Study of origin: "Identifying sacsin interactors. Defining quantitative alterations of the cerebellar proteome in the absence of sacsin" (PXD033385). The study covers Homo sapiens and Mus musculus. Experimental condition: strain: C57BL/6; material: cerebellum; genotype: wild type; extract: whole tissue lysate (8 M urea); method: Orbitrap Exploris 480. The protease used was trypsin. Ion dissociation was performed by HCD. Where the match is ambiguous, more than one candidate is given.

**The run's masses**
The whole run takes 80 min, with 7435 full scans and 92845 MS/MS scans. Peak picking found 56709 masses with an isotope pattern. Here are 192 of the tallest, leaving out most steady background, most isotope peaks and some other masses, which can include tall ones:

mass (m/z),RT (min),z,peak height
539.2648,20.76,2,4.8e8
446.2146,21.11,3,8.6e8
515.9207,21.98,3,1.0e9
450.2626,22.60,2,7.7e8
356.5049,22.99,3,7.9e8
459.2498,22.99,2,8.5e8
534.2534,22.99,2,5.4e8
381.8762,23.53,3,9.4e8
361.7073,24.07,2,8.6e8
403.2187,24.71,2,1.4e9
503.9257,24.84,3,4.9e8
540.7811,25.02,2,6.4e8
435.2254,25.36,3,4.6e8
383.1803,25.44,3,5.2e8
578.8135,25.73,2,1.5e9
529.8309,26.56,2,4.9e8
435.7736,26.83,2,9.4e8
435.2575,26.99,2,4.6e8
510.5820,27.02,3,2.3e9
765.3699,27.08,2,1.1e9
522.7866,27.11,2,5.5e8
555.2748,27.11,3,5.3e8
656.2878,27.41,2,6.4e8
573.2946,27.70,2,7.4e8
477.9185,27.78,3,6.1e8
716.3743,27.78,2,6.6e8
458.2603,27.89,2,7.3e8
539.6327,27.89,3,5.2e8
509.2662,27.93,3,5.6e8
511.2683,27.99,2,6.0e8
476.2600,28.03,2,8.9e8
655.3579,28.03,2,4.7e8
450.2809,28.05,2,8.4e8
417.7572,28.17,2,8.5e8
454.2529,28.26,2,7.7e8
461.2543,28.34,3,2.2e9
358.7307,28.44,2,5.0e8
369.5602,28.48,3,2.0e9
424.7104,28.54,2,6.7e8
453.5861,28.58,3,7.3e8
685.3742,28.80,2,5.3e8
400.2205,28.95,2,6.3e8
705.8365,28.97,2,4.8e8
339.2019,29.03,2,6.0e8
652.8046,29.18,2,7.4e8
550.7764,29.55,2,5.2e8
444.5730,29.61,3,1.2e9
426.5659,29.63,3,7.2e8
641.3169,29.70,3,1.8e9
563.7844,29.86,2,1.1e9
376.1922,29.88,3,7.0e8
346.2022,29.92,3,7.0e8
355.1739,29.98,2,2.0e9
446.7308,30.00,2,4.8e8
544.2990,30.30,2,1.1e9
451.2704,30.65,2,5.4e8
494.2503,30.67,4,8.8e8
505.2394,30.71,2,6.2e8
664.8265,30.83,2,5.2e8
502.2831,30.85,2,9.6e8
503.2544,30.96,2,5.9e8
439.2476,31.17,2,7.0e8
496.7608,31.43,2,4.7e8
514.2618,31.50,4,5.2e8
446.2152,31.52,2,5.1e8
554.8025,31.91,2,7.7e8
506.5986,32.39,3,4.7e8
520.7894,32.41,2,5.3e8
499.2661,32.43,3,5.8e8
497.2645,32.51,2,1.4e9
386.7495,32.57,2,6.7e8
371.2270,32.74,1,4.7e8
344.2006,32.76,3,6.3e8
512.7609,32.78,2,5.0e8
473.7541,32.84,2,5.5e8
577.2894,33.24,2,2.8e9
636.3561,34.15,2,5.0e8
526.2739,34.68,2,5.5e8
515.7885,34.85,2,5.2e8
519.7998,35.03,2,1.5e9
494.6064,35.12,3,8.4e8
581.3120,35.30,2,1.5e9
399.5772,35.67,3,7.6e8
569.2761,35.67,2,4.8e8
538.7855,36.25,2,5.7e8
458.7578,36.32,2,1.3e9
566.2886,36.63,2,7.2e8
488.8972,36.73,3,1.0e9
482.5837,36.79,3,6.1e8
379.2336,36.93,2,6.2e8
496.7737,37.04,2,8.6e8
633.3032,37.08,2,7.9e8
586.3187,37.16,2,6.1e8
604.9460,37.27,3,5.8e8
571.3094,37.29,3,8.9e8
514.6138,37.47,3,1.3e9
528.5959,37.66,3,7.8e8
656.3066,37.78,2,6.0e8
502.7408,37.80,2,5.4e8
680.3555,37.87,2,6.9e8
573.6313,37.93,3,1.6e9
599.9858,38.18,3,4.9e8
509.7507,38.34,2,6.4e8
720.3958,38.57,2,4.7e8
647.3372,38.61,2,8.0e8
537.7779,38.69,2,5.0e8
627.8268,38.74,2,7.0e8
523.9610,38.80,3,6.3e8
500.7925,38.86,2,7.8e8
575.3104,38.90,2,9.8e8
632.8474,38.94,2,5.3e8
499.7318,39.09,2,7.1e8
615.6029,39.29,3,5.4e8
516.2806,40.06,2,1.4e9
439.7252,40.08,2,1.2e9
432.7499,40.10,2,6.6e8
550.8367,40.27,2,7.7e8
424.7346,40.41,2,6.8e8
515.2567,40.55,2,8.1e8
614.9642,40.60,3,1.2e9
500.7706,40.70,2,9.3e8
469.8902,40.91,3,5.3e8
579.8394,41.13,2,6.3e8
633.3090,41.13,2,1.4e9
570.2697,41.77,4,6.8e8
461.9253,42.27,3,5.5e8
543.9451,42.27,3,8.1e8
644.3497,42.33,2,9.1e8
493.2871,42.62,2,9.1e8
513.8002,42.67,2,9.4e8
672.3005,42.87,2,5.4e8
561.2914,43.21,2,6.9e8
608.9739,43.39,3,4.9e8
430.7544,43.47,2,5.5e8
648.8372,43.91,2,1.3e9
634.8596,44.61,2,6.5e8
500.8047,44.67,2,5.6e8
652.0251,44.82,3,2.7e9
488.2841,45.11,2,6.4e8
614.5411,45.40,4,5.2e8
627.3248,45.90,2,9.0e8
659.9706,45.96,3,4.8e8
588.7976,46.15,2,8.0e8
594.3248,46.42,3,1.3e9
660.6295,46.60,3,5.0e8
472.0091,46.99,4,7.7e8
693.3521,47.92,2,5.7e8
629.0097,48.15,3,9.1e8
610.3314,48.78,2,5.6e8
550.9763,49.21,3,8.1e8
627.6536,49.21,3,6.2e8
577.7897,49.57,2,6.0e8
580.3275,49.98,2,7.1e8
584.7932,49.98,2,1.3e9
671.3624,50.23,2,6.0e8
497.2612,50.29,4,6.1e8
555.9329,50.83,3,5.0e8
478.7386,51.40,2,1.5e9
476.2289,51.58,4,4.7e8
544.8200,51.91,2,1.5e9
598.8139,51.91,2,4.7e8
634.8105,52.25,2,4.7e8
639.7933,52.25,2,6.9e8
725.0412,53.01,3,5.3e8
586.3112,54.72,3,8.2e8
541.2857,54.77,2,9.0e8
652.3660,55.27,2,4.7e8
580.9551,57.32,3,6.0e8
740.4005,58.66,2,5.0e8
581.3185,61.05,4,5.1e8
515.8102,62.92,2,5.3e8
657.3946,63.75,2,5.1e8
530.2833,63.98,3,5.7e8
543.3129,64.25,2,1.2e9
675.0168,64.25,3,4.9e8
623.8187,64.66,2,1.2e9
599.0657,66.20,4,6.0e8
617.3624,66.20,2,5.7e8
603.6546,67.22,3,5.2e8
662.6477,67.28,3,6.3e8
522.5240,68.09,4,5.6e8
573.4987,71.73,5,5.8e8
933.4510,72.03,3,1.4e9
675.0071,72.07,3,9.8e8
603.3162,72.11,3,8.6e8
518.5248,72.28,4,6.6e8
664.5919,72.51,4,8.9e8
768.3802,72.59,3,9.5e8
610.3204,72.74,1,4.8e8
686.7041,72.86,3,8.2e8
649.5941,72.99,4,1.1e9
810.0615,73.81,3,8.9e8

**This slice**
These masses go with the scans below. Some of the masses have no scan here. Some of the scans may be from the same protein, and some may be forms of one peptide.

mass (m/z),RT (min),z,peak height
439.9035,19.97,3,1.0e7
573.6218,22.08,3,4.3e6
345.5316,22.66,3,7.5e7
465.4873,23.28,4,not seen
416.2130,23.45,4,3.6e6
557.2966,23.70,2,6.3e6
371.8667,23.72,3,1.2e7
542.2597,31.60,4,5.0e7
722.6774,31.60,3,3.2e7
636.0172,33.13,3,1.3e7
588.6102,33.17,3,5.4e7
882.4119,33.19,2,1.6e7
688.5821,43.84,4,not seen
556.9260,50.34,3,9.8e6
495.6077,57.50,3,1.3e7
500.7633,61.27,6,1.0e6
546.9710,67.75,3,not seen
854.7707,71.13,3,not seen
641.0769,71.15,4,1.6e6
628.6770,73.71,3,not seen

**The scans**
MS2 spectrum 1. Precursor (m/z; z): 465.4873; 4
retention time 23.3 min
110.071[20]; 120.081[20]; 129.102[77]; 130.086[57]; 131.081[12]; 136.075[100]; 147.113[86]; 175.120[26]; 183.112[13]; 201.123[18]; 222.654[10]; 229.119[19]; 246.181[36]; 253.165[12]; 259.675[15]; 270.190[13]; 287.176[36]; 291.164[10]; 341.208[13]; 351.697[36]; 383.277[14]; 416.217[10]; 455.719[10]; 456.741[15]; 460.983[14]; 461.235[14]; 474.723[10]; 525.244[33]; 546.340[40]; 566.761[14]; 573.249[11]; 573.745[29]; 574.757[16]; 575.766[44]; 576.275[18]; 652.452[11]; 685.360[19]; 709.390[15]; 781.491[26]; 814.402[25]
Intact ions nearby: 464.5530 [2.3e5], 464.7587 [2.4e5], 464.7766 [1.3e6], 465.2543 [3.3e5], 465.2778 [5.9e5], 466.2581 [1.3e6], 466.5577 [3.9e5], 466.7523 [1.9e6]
What each peak is:
* 147.113 = y1
* 291.164 = y3
* 474.723 = y8 2+
* 525.244 = y9 2+
* 575.766 = y10 2+
* 270.190 = b2
* 383.277 = b3
* 546.340 = b4
* 709.390 = b5
* 129.102 = y1-H2O
* 130.086 = y1-NH3
* 566.761 = y10-H2O 2+
* 253.165 = b2-NH3
* 460.983 = parent-H2O 4+
* 461.235 = parent-NH3 4+
* 136.075 = immonium Y
Match: LRIYYTTERDEQGSK
Confidence: very high, 99%
Next best: nothing close

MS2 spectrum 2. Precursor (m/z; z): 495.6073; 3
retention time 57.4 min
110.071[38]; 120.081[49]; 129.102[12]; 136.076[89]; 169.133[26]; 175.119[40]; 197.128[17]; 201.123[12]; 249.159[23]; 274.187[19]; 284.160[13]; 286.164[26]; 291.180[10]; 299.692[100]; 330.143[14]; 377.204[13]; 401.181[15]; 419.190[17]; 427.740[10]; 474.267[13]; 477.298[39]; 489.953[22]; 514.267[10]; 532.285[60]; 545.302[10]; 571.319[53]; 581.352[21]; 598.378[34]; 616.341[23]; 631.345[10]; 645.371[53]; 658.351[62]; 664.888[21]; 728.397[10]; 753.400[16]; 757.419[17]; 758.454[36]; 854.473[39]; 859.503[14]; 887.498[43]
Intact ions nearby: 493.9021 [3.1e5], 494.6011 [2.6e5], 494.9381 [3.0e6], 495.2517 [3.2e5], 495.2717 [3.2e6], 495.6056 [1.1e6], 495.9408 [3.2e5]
What each peak is:
* 175.119 = y1
* 274.187 = y2
* 474.267 = y4
* 571.319 = y5
* 286.164 = y5 2+
* 658.351 = y6
* 757.419 = y7
* 854.473 = y8
* 427.740 = y8 2+
* 419.190 = b4
* 631.345 = b6
* 728.397 = b7
* 330.143 = b3-H2O
* 401.181 = b4-H2O
* 514.267 = b5-H2O
* 169.133 = int VP-CO
* 197.128 = int VP
* 284.160 = int PVS
* 120.081 = immonium F
Match: EAFAIVPVSPAEVR
Confidence: very high, 99%
Next best: nothing close
Likely also present: RFLDLLEPLGRR [z=3] - b4 532.285, y5 598.378, b5 645.371, b6 758.454, b7 887.498

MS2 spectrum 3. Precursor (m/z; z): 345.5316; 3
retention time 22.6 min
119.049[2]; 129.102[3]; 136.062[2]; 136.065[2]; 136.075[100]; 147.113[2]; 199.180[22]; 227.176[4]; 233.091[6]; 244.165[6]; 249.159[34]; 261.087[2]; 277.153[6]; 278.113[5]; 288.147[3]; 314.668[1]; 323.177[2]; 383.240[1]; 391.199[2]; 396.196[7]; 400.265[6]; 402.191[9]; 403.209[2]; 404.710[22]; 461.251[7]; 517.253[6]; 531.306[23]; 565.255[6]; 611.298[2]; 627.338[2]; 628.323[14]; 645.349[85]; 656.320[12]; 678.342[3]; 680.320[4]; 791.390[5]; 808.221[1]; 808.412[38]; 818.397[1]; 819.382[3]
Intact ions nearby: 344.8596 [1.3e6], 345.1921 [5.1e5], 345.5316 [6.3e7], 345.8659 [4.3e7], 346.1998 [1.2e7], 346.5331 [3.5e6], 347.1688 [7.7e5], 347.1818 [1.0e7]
What each peak is:
* 147.113 = y1
* 244.165 = y2
* 400.265 = y3
* 531.306 = y4
* 645.349 = y5
* 323.177 = y5 2+
* 808.412 = y6
* 404.710 = y6 2+
* 461.251 = y7 2+
* 227.176 = b2
* 129.102 = y1-H2O
* 383.240 = y3-NH3
* 628.323 = y5-NH3
* 314.668 = y5-NH3 2+
* 791.390 = y6-NH3
* 396.196 = y6-NH3 2+
* 199.180 = a2
* 249.159 = int LY-CO
* 277.153 = int LY
* 278.113 = int YN
* 288.147 = int MR
* 391.199 = int LYN
* 402.191 = int NMR
* 565.255 = int YNMR
* 136.075 = immonium Y
Match: ILYNMRPK
Confidence: very high, 99%
Next best: nothing close

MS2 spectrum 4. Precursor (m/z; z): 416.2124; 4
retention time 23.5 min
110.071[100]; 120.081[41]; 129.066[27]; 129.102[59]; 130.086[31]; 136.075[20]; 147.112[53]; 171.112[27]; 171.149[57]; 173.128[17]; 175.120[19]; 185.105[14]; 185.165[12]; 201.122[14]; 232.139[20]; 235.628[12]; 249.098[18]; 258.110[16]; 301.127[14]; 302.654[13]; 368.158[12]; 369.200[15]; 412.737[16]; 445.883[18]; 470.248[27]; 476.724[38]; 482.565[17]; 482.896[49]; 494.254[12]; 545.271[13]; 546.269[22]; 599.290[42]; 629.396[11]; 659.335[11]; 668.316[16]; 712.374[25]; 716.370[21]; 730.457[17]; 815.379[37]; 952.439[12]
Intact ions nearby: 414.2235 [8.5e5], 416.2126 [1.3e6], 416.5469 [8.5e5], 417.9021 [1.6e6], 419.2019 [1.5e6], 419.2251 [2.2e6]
What each peak is:
* 175.120 = y1
* 232.139 = y2
* 369.200 = y3
* 185.105 = y3 2+
* 470.248 = y4
* 235.628 = y4 2+
* 599.290 = y5
* 712.374 = y6
* 815.379 = y7
* 952.439 = y8
* 476.724 = y8 2+
* 668.316 = y11 2+
* 445.883 = y11 3+
* 171.149 = a2
* 368.158 = int ETH
* 110.071 = immonium H
* 120.081 = immonium F
Match: VVQHFVHCIETHGR
Confidence: very high, 99%
Next best: nothing close

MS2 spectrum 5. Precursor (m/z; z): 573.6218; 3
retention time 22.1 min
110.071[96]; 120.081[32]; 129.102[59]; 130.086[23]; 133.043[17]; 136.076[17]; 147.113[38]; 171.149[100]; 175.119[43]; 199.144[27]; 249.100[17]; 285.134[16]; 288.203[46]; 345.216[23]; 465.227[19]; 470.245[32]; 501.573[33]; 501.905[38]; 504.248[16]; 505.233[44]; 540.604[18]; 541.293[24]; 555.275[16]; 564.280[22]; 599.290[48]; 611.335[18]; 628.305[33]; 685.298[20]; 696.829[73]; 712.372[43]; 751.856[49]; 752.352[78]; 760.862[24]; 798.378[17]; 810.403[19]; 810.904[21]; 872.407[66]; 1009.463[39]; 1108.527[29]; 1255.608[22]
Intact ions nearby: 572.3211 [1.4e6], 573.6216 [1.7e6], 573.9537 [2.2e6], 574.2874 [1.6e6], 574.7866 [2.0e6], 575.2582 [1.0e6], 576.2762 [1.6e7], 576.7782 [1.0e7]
Against scan 4, the neutral mass is about 57.02 Da heavier. Recurring here: scan 4's y1, y4, y5 and y6. Shifted by that mass, divided by the ion's charge: that scan's y7 to 872.407, y8 to 1009.463, y8 2+ to 505.233, y11 2+ to 696.829.
What each peak is:
* 175.119 = y1
* 470.245 = y4
* 599.290 = y5
* 712.372 = y6
* 872.407 = y7
* 1009.463 = y8
* 505.233 = y8 2+
* 1108.527 = y9
* 1255.608 = y10
* 628.305 = y10 2+
* 696.829 = y11 2+
* 760.862 = y12 2+
* 810.403 = y13 2+
* 540.604 = y13 3+
* 199.144 = b2
* 611.335 = b5
* 504.248 = b8 2+
* 751.856 = y12-H2O 2+
* 752.352 = y12-NH3 2+
* 171.149 = a2
* 285.134 = int HF
* 110.071 = immonium H
* 120.081 = immonium F
* 133.043 = immonium C(cam)
* 810.904 = y13 2+ M+1
Match: VVQHFVHC(+57.02)IETHGR
Confidence: very high, 99%
Next best: nothing close

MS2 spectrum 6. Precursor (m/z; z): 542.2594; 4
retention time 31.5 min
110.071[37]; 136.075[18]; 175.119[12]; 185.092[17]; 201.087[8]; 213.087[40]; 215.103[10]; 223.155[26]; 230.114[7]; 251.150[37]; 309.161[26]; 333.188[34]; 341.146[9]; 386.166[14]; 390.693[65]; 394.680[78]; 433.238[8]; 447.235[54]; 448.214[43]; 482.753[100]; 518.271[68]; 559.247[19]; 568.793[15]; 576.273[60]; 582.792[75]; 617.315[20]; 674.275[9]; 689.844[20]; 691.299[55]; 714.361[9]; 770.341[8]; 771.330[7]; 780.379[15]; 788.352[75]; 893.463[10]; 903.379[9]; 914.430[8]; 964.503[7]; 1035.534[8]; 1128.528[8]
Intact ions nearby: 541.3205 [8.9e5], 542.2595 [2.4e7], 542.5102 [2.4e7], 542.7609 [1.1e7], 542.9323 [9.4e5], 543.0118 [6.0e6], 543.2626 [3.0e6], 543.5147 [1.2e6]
What each peak is:
* 175.119 = y1
* 333.188 = y3
* 448.214 = y4
* 576.273 = y5
* 691.299 = y6
* 788.352 = y7
* 394.680 = y7 2+
* 903.379 = y8
* 251.150 = b2
* 617.315 = b6
* 309.161 = b6 2+
* 780.379 = b7
* 390.693 = b7 2+
* 893.463 = b8
* 447.235 = b8 2+
* 964.503 = b9
* 482.753 = b9 2+
* 1035.534 = b10
* 518.271 = b10 2+
* 582.792 = b11 2+
* 689.844 = b13 2+
* 559.247 = y5-NH3
* 674.275 = y6-NH3
* 770.341 = y7-H2O
* 771.330 = y7-NH3
* 386.166 = y7-NH3 2+
* 223.155 = a2
* 185.092 = int DP-CO
* 201.087 = int AE
* 213.087 = int DP
* 215.103 = int VD
* 230.114 = int ATG
* 341.146 = int PDQ
* 110.071 = immonium H
* 136.075 = immonium Y
Match: HLATGHYLAAEVDPDQDASR
Confidence: very high, 99%
Next best: nothing close

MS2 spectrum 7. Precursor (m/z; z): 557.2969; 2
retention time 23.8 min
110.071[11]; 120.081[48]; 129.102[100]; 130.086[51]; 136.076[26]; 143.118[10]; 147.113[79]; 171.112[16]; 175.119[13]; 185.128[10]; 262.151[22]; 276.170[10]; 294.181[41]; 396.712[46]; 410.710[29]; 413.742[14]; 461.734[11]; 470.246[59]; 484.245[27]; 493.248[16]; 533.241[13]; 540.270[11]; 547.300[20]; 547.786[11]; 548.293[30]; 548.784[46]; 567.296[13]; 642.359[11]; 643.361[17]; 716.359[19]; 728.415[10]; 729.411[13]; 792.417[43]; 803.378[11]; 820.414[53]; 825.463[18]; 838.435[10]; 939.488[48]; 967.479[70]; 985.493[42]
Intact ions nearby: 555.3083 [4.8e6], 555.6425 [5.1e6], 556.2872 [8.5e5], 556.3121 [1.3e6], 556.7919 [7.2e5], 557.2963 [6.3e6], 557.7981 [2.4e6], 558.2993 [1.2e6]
What each peak is:
* 147.113 = y1
* 294.181 = y2
* 567.296 = y4
* 985.493 = y7
* 493.248 = y7 2+
* 276.170 = b2
* 547.300 = b4
* 820.414 = b6
* 410.710 = b6 2+
* 967.479 = b7
* 484.245 = b7 2+
* 129.102 = y1-H2O
* 130.086 = y1-NH3
* 792.417 = a6
* 939.488 = a7
* 548.293 = parent-H2O 2+
* 548.784 = parent-NH3 2+
* 120.081 = immonium F
Match: KFRDC(+57.02)LFK
Confidence: very high, 99%
Next best: nothing close

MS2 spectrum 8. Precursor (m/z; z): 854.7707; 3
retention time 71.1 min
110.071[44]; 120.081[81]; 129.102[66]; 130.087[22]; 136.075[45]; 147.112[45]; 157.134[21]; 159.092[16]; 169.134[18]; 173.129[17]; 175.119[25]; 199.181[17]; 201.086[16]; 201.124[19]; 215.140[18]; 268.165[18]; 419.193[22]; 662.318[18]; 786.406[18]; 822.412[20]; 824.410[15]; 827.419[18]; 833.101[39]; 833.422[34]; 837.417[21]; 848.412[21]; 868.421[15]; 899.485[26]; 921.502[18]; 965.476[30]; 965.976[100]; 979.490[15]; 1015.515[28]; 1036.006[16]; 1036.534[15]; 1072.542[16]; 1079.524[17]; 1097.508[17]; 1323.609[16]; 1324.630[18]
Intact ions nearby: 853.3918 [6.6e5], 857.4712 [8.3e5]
What each peak is:
* 147.112 = y1
* 824.410 = y15 2+
* 965.976 = y18 2+
* 1015.515 = y19 2+
* 201.086 = b2
* 419.193 = b4
* 129.102 = y1-H2O
* 130.087 = y1-NH3
* 120.081 = immonium F
Match: EAFAIVPVSPAEVRDLDFANDASK via the M+1 peak
Confidence: high, 85%
Next best: something else (very low, 15%)

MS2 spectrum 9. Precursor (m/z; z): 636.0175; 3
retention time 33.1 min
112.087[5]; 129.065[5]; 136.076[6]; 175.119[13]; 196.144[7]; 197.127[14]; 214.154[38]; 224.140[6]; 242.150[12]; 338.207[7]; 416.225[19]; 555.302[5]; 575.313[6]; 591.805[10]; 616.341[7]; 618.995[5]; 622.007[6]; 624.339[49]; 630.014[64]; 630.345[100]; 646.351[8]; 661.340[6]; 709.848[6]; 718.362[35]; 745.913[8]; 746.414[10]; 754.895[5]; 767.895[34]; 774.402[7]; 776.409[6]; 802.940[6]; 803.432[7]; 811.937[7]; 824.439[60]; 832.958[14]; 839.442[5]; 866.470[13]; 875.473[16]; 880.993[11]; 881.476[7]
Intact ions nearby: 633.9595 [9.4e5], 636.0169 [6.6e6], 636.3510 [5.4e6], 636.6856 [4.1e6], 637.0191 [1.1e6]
What each peak is:
* 175.119 = y1
* 416.225 = y4
* 591.805 = y10 2+
* 776.409 = y13 2+
* 832.958 = y14 2+
* 242.150 = b2
* 745.913 = b12 2+
* 866.470 = b15 2+
* 555.302 = y5-NH3
* 839.442 = y8-NH3
* 661.340 = y11-NH3 2+
* 718.362 = y12-NH3 2+
* 767.895 = y13-NH3 2+
* 824.439 = y14-NH3 2+
* 880.993 = y15-NH3 2+
* 224.140 = b2-H2O
* 338.207 = b3-NH3
* 214.154 = a2
* 630.014 = parent-H2O 3+
* 630.345 = parent-NH3 3+
* 112.087 = immonium R-NH3
* 136.076 = immonium Y
* 746.414 = b12 2+ M+1
Match: QILVNRYYGNIRPSGR
Confidence: high, 90%
Next best: nothing close

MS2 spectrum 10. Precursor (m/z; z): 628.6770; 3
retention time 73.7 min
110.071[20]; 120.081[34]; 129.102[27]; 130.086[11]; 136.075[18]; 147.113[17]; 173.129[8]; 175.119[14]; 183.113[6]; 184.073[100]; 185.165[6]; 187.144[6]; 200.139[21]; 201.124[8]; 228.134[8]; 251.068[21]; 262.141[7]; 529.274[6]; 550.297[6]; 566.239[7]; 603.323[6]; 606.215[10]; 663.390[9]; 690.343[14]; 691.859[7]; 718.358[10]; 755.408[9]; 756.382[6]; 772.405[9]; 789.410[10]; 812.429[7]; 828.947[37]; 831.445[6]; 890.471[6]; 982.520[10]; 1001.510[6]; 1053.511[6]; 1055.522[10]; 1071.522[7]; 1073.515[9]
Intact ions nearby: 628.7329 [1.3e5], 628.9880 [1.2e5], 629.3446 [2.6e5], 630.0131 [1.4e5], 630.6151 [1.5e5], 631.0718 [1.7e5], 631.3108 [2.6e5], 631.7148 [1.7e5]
What each peak is:
* 175.119 = y1
* 690.343 = y6
* 789.410 = y7
* 772.405 = y13 2+
* 828.947 = y14 2+
* 228.134 = b2
* 200.139 = a2
Match: NIIERLQDIVSALEDR
Confidence: high, 90%
Next best: nothing close

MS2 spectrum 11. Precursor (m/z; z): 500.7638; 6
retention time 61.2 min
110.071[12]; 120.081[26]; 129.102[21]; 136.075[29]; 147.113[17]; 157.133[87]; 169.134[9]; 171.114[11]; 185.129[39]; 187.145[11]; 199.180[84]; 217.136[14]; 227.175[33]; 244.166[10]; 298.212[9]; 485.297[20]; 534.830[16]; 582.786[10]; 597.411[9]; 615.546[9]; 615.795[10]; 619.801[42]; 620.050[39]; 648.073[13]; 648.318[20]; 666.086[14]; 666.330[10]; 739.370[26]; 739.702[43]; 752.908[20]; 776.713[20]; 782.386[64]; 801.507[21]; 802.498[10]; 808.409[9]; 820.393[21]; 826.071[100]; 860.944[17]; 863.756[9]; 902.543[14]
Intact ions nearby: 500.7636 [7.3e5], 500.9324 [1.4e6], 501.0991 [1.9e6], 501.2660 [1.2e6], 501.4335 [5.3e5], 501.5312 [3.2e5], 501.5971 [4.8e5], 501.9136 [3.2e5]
Against scan 3, this peptide measures about 1964.97 Da heavier. Shared peaks include scan 3's b2, y1, y2 and y6.
What each peak is:
* 147.113 = y1
* 244.166 = y2
* 808.409 = y6
* 752.908 = y12 2+
* 860.944 = y14 2+
* 739.370 = y18 3+
* 782.386 = y19 3+
* 826.071 = y20 3+
* 863.756 = y21 3+
* 227.175 = b2
* 129.102 = y1-H2O
* 199.180 = a2
* 157.133 = int LA-CO
* 185.129 = int LA
* 298.212 = int LLA
* 110.071 = immonium H
* 136.075 = immonium Y
* 739.702 = y18 3+ M+1
Match: LLLAIMESRHDSENAERILYNMRPK
Confidence: high, 90%
Next best: nothing close

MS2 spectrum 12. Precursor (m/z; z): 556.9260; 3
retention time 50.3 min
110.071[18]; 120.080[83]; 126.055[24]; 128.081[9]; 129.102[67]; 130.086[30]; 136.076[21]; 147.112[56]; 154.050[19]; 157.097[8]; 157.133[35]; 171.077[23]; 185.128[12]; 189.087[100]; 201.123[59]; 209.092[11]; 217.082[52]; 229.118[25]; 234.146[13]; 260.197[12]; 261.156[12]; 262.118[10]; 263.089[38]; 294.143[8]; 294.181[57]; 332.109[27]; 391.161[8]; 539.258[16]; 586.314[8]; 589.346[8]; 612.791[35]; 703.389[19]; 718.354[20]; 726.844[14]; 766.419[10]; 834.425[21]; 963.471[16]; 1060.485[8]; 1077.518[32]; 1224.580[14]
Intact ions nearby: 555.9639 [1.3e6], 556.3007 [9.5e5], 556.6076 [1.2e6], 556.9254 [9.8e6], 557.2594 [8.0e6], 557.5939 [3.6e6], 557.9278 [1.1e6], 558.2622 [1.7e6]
What each peak is:
* 147.112 = y1
* 589.346 = y4
* 703.389 = y5
* 834.425 = y6
* 963.471 = y7
* 1077.518 = y8
* 539.258 = y8 2+
* 1224.580 = y9
* 612.791 = y9 2+
* 726.844 = y11 2+
* 217.082 = b2
* 332.109 = b3
* 129.102 = y1-H2O
* 130.086 = y1-NH3
* 1060.485 = y8-NH3
* 189.087 = a2
* 201.123 = int DL-CO
* 229.118 = int DL
* 262.118 = int FN
* 391.161 = int FNE
* 120.080 = immonium F
Match: SEDLFNEMNWQKK
Confidence: very high, 99%
Next best: nothing close

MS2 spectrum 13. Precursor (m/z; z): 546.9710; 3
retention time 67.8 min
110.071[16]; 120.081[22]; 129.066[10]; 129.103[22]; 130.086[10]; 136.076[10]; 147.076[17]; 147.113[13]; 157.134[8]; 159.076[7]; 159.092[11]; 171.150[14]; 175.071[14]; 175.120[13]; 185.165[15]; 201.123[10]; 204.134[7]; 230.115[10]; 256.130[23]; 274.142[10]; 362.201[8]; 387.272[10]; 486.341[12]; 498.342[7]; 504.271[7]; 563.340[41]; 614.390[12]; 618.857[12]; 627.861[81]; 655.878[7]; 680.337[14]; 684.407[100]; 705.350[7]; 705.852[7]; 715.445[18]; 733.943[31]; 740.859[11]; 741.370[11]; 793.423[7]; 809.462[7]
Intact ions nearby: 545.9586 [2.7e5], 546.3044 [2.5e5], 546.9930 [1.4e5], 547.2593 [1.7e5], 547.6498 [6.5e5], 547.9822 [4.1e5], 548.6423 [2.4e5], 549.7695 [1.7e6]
What each peak is:
* 175.120 = y1
* 387.272 = y3
* 486.341 = y4
* 614.390 = y5
* 715.445 = y6
* 201.123 = b2
* 680.337 = b7
* 793.423 = b8
* 110.071 = immonium H
Match: SIHGVGELMTQVVLR
Confidence: very high, 99%
Next best: nothing close

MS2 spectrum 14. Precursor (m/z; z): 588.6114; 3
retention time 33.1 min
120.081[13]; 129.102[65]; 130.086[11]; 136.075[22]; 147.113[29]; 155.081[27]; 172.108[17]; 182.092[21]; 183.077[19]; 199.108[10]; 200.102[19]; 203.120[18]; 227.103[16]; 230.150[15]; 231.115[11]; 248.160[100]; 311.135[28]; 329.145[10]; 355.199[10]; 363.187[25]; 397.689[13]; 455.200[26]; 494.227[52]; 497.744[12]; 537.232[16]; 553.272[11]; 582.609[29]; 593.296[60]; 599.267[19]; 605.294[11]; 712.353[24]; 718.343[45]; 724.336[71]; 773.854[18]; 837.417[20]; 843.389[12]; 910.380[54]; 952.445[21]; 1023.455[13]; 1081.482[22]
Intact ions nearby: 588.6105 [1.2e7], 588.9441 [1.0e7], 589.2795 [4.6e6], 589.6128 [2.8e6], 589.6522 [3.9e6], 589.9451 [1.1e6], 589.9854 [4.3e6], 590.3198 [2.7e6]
What each peak is:
* 147.113 = y1
* 248.160 = y2
* 363.187 = y3
* 494.227 = y4
* 593.296 = y5
* 724.336 = y6
* 837.417 = y7
* 952.445 = y8
* 1081.482 = y9
* 605.294 = y10 2+
* 718.343 = y12 2+
* 200.102 = b2
* 329.145 = b3
* 129.102 = y1-H2O
* 130.086 = y1-NH3
* 230.150 = y2-H2O
* 773.854 = y13-H2O 2+
* 182.092 = b2-H2O
* 183.077 = b2-NH3
* 311.135 = b3-H2O
* 537.232 = b5-H2O
* 397.689 = b7-H2O 2+
* 910.380 = b8-NH3
* 455.200 = b8-H2O 2+
* 1023.455 = b9-NH3
* 172.108 = a2
* 582.609 = parent-H2O 3+
* 199.108 = int EP-CO
* 203.120 = int MV-CO
* 227.103 = int EP
* 231.115 = int MV
* 355.199 = int PEK
* 599.267 = int PEKED
* 712.353 = int PEKEDI
Match: QAEPEKEDIMVMDTK
Confidence: very high, 99%
Next best: nothing close

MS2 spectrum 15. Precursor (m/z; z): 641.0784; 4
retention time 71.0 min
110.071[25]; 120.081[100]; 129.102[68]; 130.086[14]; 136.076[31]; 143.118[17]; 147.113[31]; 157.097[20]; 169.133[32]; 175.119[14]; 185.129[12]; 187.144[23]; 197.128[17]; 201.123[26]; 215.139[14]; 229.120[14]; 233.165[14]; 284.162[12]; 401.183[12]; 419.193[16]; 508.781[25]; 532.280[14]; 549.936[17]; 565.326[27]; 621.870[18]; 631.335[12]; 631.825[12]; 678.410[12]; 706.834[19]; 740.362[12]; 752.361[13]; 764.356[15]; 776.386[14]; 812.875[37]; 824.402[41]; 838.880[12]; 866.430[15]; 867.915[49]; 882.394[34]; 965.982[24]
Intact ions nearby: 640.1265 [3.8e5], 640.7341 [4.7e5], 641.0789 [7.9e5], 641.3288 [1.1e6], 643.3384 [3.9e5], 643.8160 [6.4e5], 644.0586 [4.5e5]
Against scan 2, the neutral mass is about 1076.48 Da heavier. Shared peaks include scan 2's b4 and b6. Shifted by that mass, divided by the ion's charge: that scan's y5 2+ to 824.402 (y15 2+ here), y8 2+ to 965.982 (y18 2+ here).
What each peak is:
* 147.113 = y1
* 752.361 = y7
* 740.362 = y13 2+
* 824.402 = y15 2+
* 549.936 = y15 3+
* 867.915 = y16 2+
* 965.982 = y18 2+
* 419.193 = b4
* 532.280 = b5
* 631.335 = b6
* 129.102 = y1-H2O
* 130.086 = y1-NH3
* 401.183 = b4-H2O
* 284.162 = int PVS
* 120.081 = immonium F
Match: EAFAIVPVSPAEVRDLDFANDASK
Confidence: high, 90%
Next best: nothing close

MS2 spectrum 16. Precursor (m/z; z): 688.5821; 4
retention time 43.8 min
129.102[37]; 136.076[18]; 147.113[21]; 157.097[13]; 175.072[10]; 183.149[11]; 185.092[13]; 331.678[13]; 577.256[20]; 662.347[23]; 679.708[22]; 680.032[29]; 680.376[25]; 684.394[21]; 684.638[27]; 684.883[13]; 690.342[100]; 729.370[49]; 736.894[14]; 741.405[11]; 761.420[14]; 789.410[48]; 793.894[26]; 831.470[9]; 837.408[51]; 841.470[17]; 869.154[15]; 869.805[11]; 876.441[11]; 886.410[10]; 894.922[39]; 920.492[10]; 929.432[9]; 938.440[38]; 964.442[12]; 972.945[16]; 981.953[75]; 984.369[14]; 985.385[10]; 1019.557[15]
What each peak is:
* 147.113 = y1
* 729.370 = y12 2+
* 793.894 = y13 2+
* 837.408 = y14 2+
* 894.922 = y15 2+
* 938.440 = y16 2+
* 981.953 = y17 2+
* 577.256 = b5
* 690.342 = b6
* 789.410 = b7
* 876.441 = b8
* 129.102 = y1-H2O
* 886.410 = y15-NH3 2+
* 929.432 = y16-H2O 2+
* 972.945 = y17-H2O 2+
* 662.347 = a6
* 761.420 = a7
* 175.072 = int SS
Match: MRAMSLVSSDSEGEQNELRNLQEK
Confidence: high, 90%
Next best: nothing close

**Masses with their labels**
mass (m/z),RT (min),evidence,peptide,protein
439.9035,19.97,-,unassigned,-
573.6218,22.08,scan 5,VVQHFVHC(+57.02)IETHGR,Itpr1 (or a close relative)
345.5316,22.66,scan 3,ILYNMRPK,Itpr1
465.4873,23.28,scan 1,LRIYYTTERDEQGSK,Itpr1
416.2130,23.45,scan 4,VVQHFVHCIETHGR,Itpr1 (or a close relative)
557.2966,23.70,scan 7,KFRDC(+57.02)LFK,Itpr1 (or a close relative)
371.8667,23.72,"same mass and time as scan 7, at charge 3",KFRDC(+57.02)LFK,Itpr1 (or a close relative)
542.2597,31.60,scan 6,HLATGHYLAAEVDPDQDASR,a variant or close relative of Itpr1
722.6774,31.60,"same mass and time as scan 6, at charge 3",HLATGHYLAAEVDPDQDASR,a variant or close relative of Itpr1
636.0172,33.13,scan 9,QILVNRYYGNIRPSGR,Itpr1
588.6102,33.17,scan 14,QAEPEKEDIMVMDTK,Itpr1
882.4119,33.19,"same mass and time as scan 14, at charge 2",QAEPEKEDIMVMDTK,Itpr1
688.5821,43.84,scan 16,MRAMSLVSSDSEGEQNELRNLQEK,Itpr1
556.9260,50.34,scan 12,SEDLFNEMNWQKK,Itpr1
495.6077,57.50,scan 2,EAFAIVPVSPAEVR,Itpr1
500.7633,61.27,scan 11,LLLAIMESRHDSENAERILYNMRPK,Itpr1
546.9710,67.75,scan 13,SIHGVGELMTQVVLR,Itpr1
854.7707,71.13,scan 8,EAFAIVPVSPAEVRDLDFANDASK via the M+1 peak,Itpr1
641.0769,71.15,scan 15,EAFAIVPVSPAEVRDLDFANDASK,Itpr1
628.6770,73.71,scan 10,NIIERLQDIVSALEDR,Itpr1

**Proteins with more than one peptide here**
- Scans 1, 2, 3, 4, 5, 6, 7, 8, 9, 10, 11, 12, 13, 14, 15 and 16: 14 peptides of Inositol 1,4,5-trisphosphate-gated calcium channel ITPR1 (Itpr1, P11881) or of its close relatives.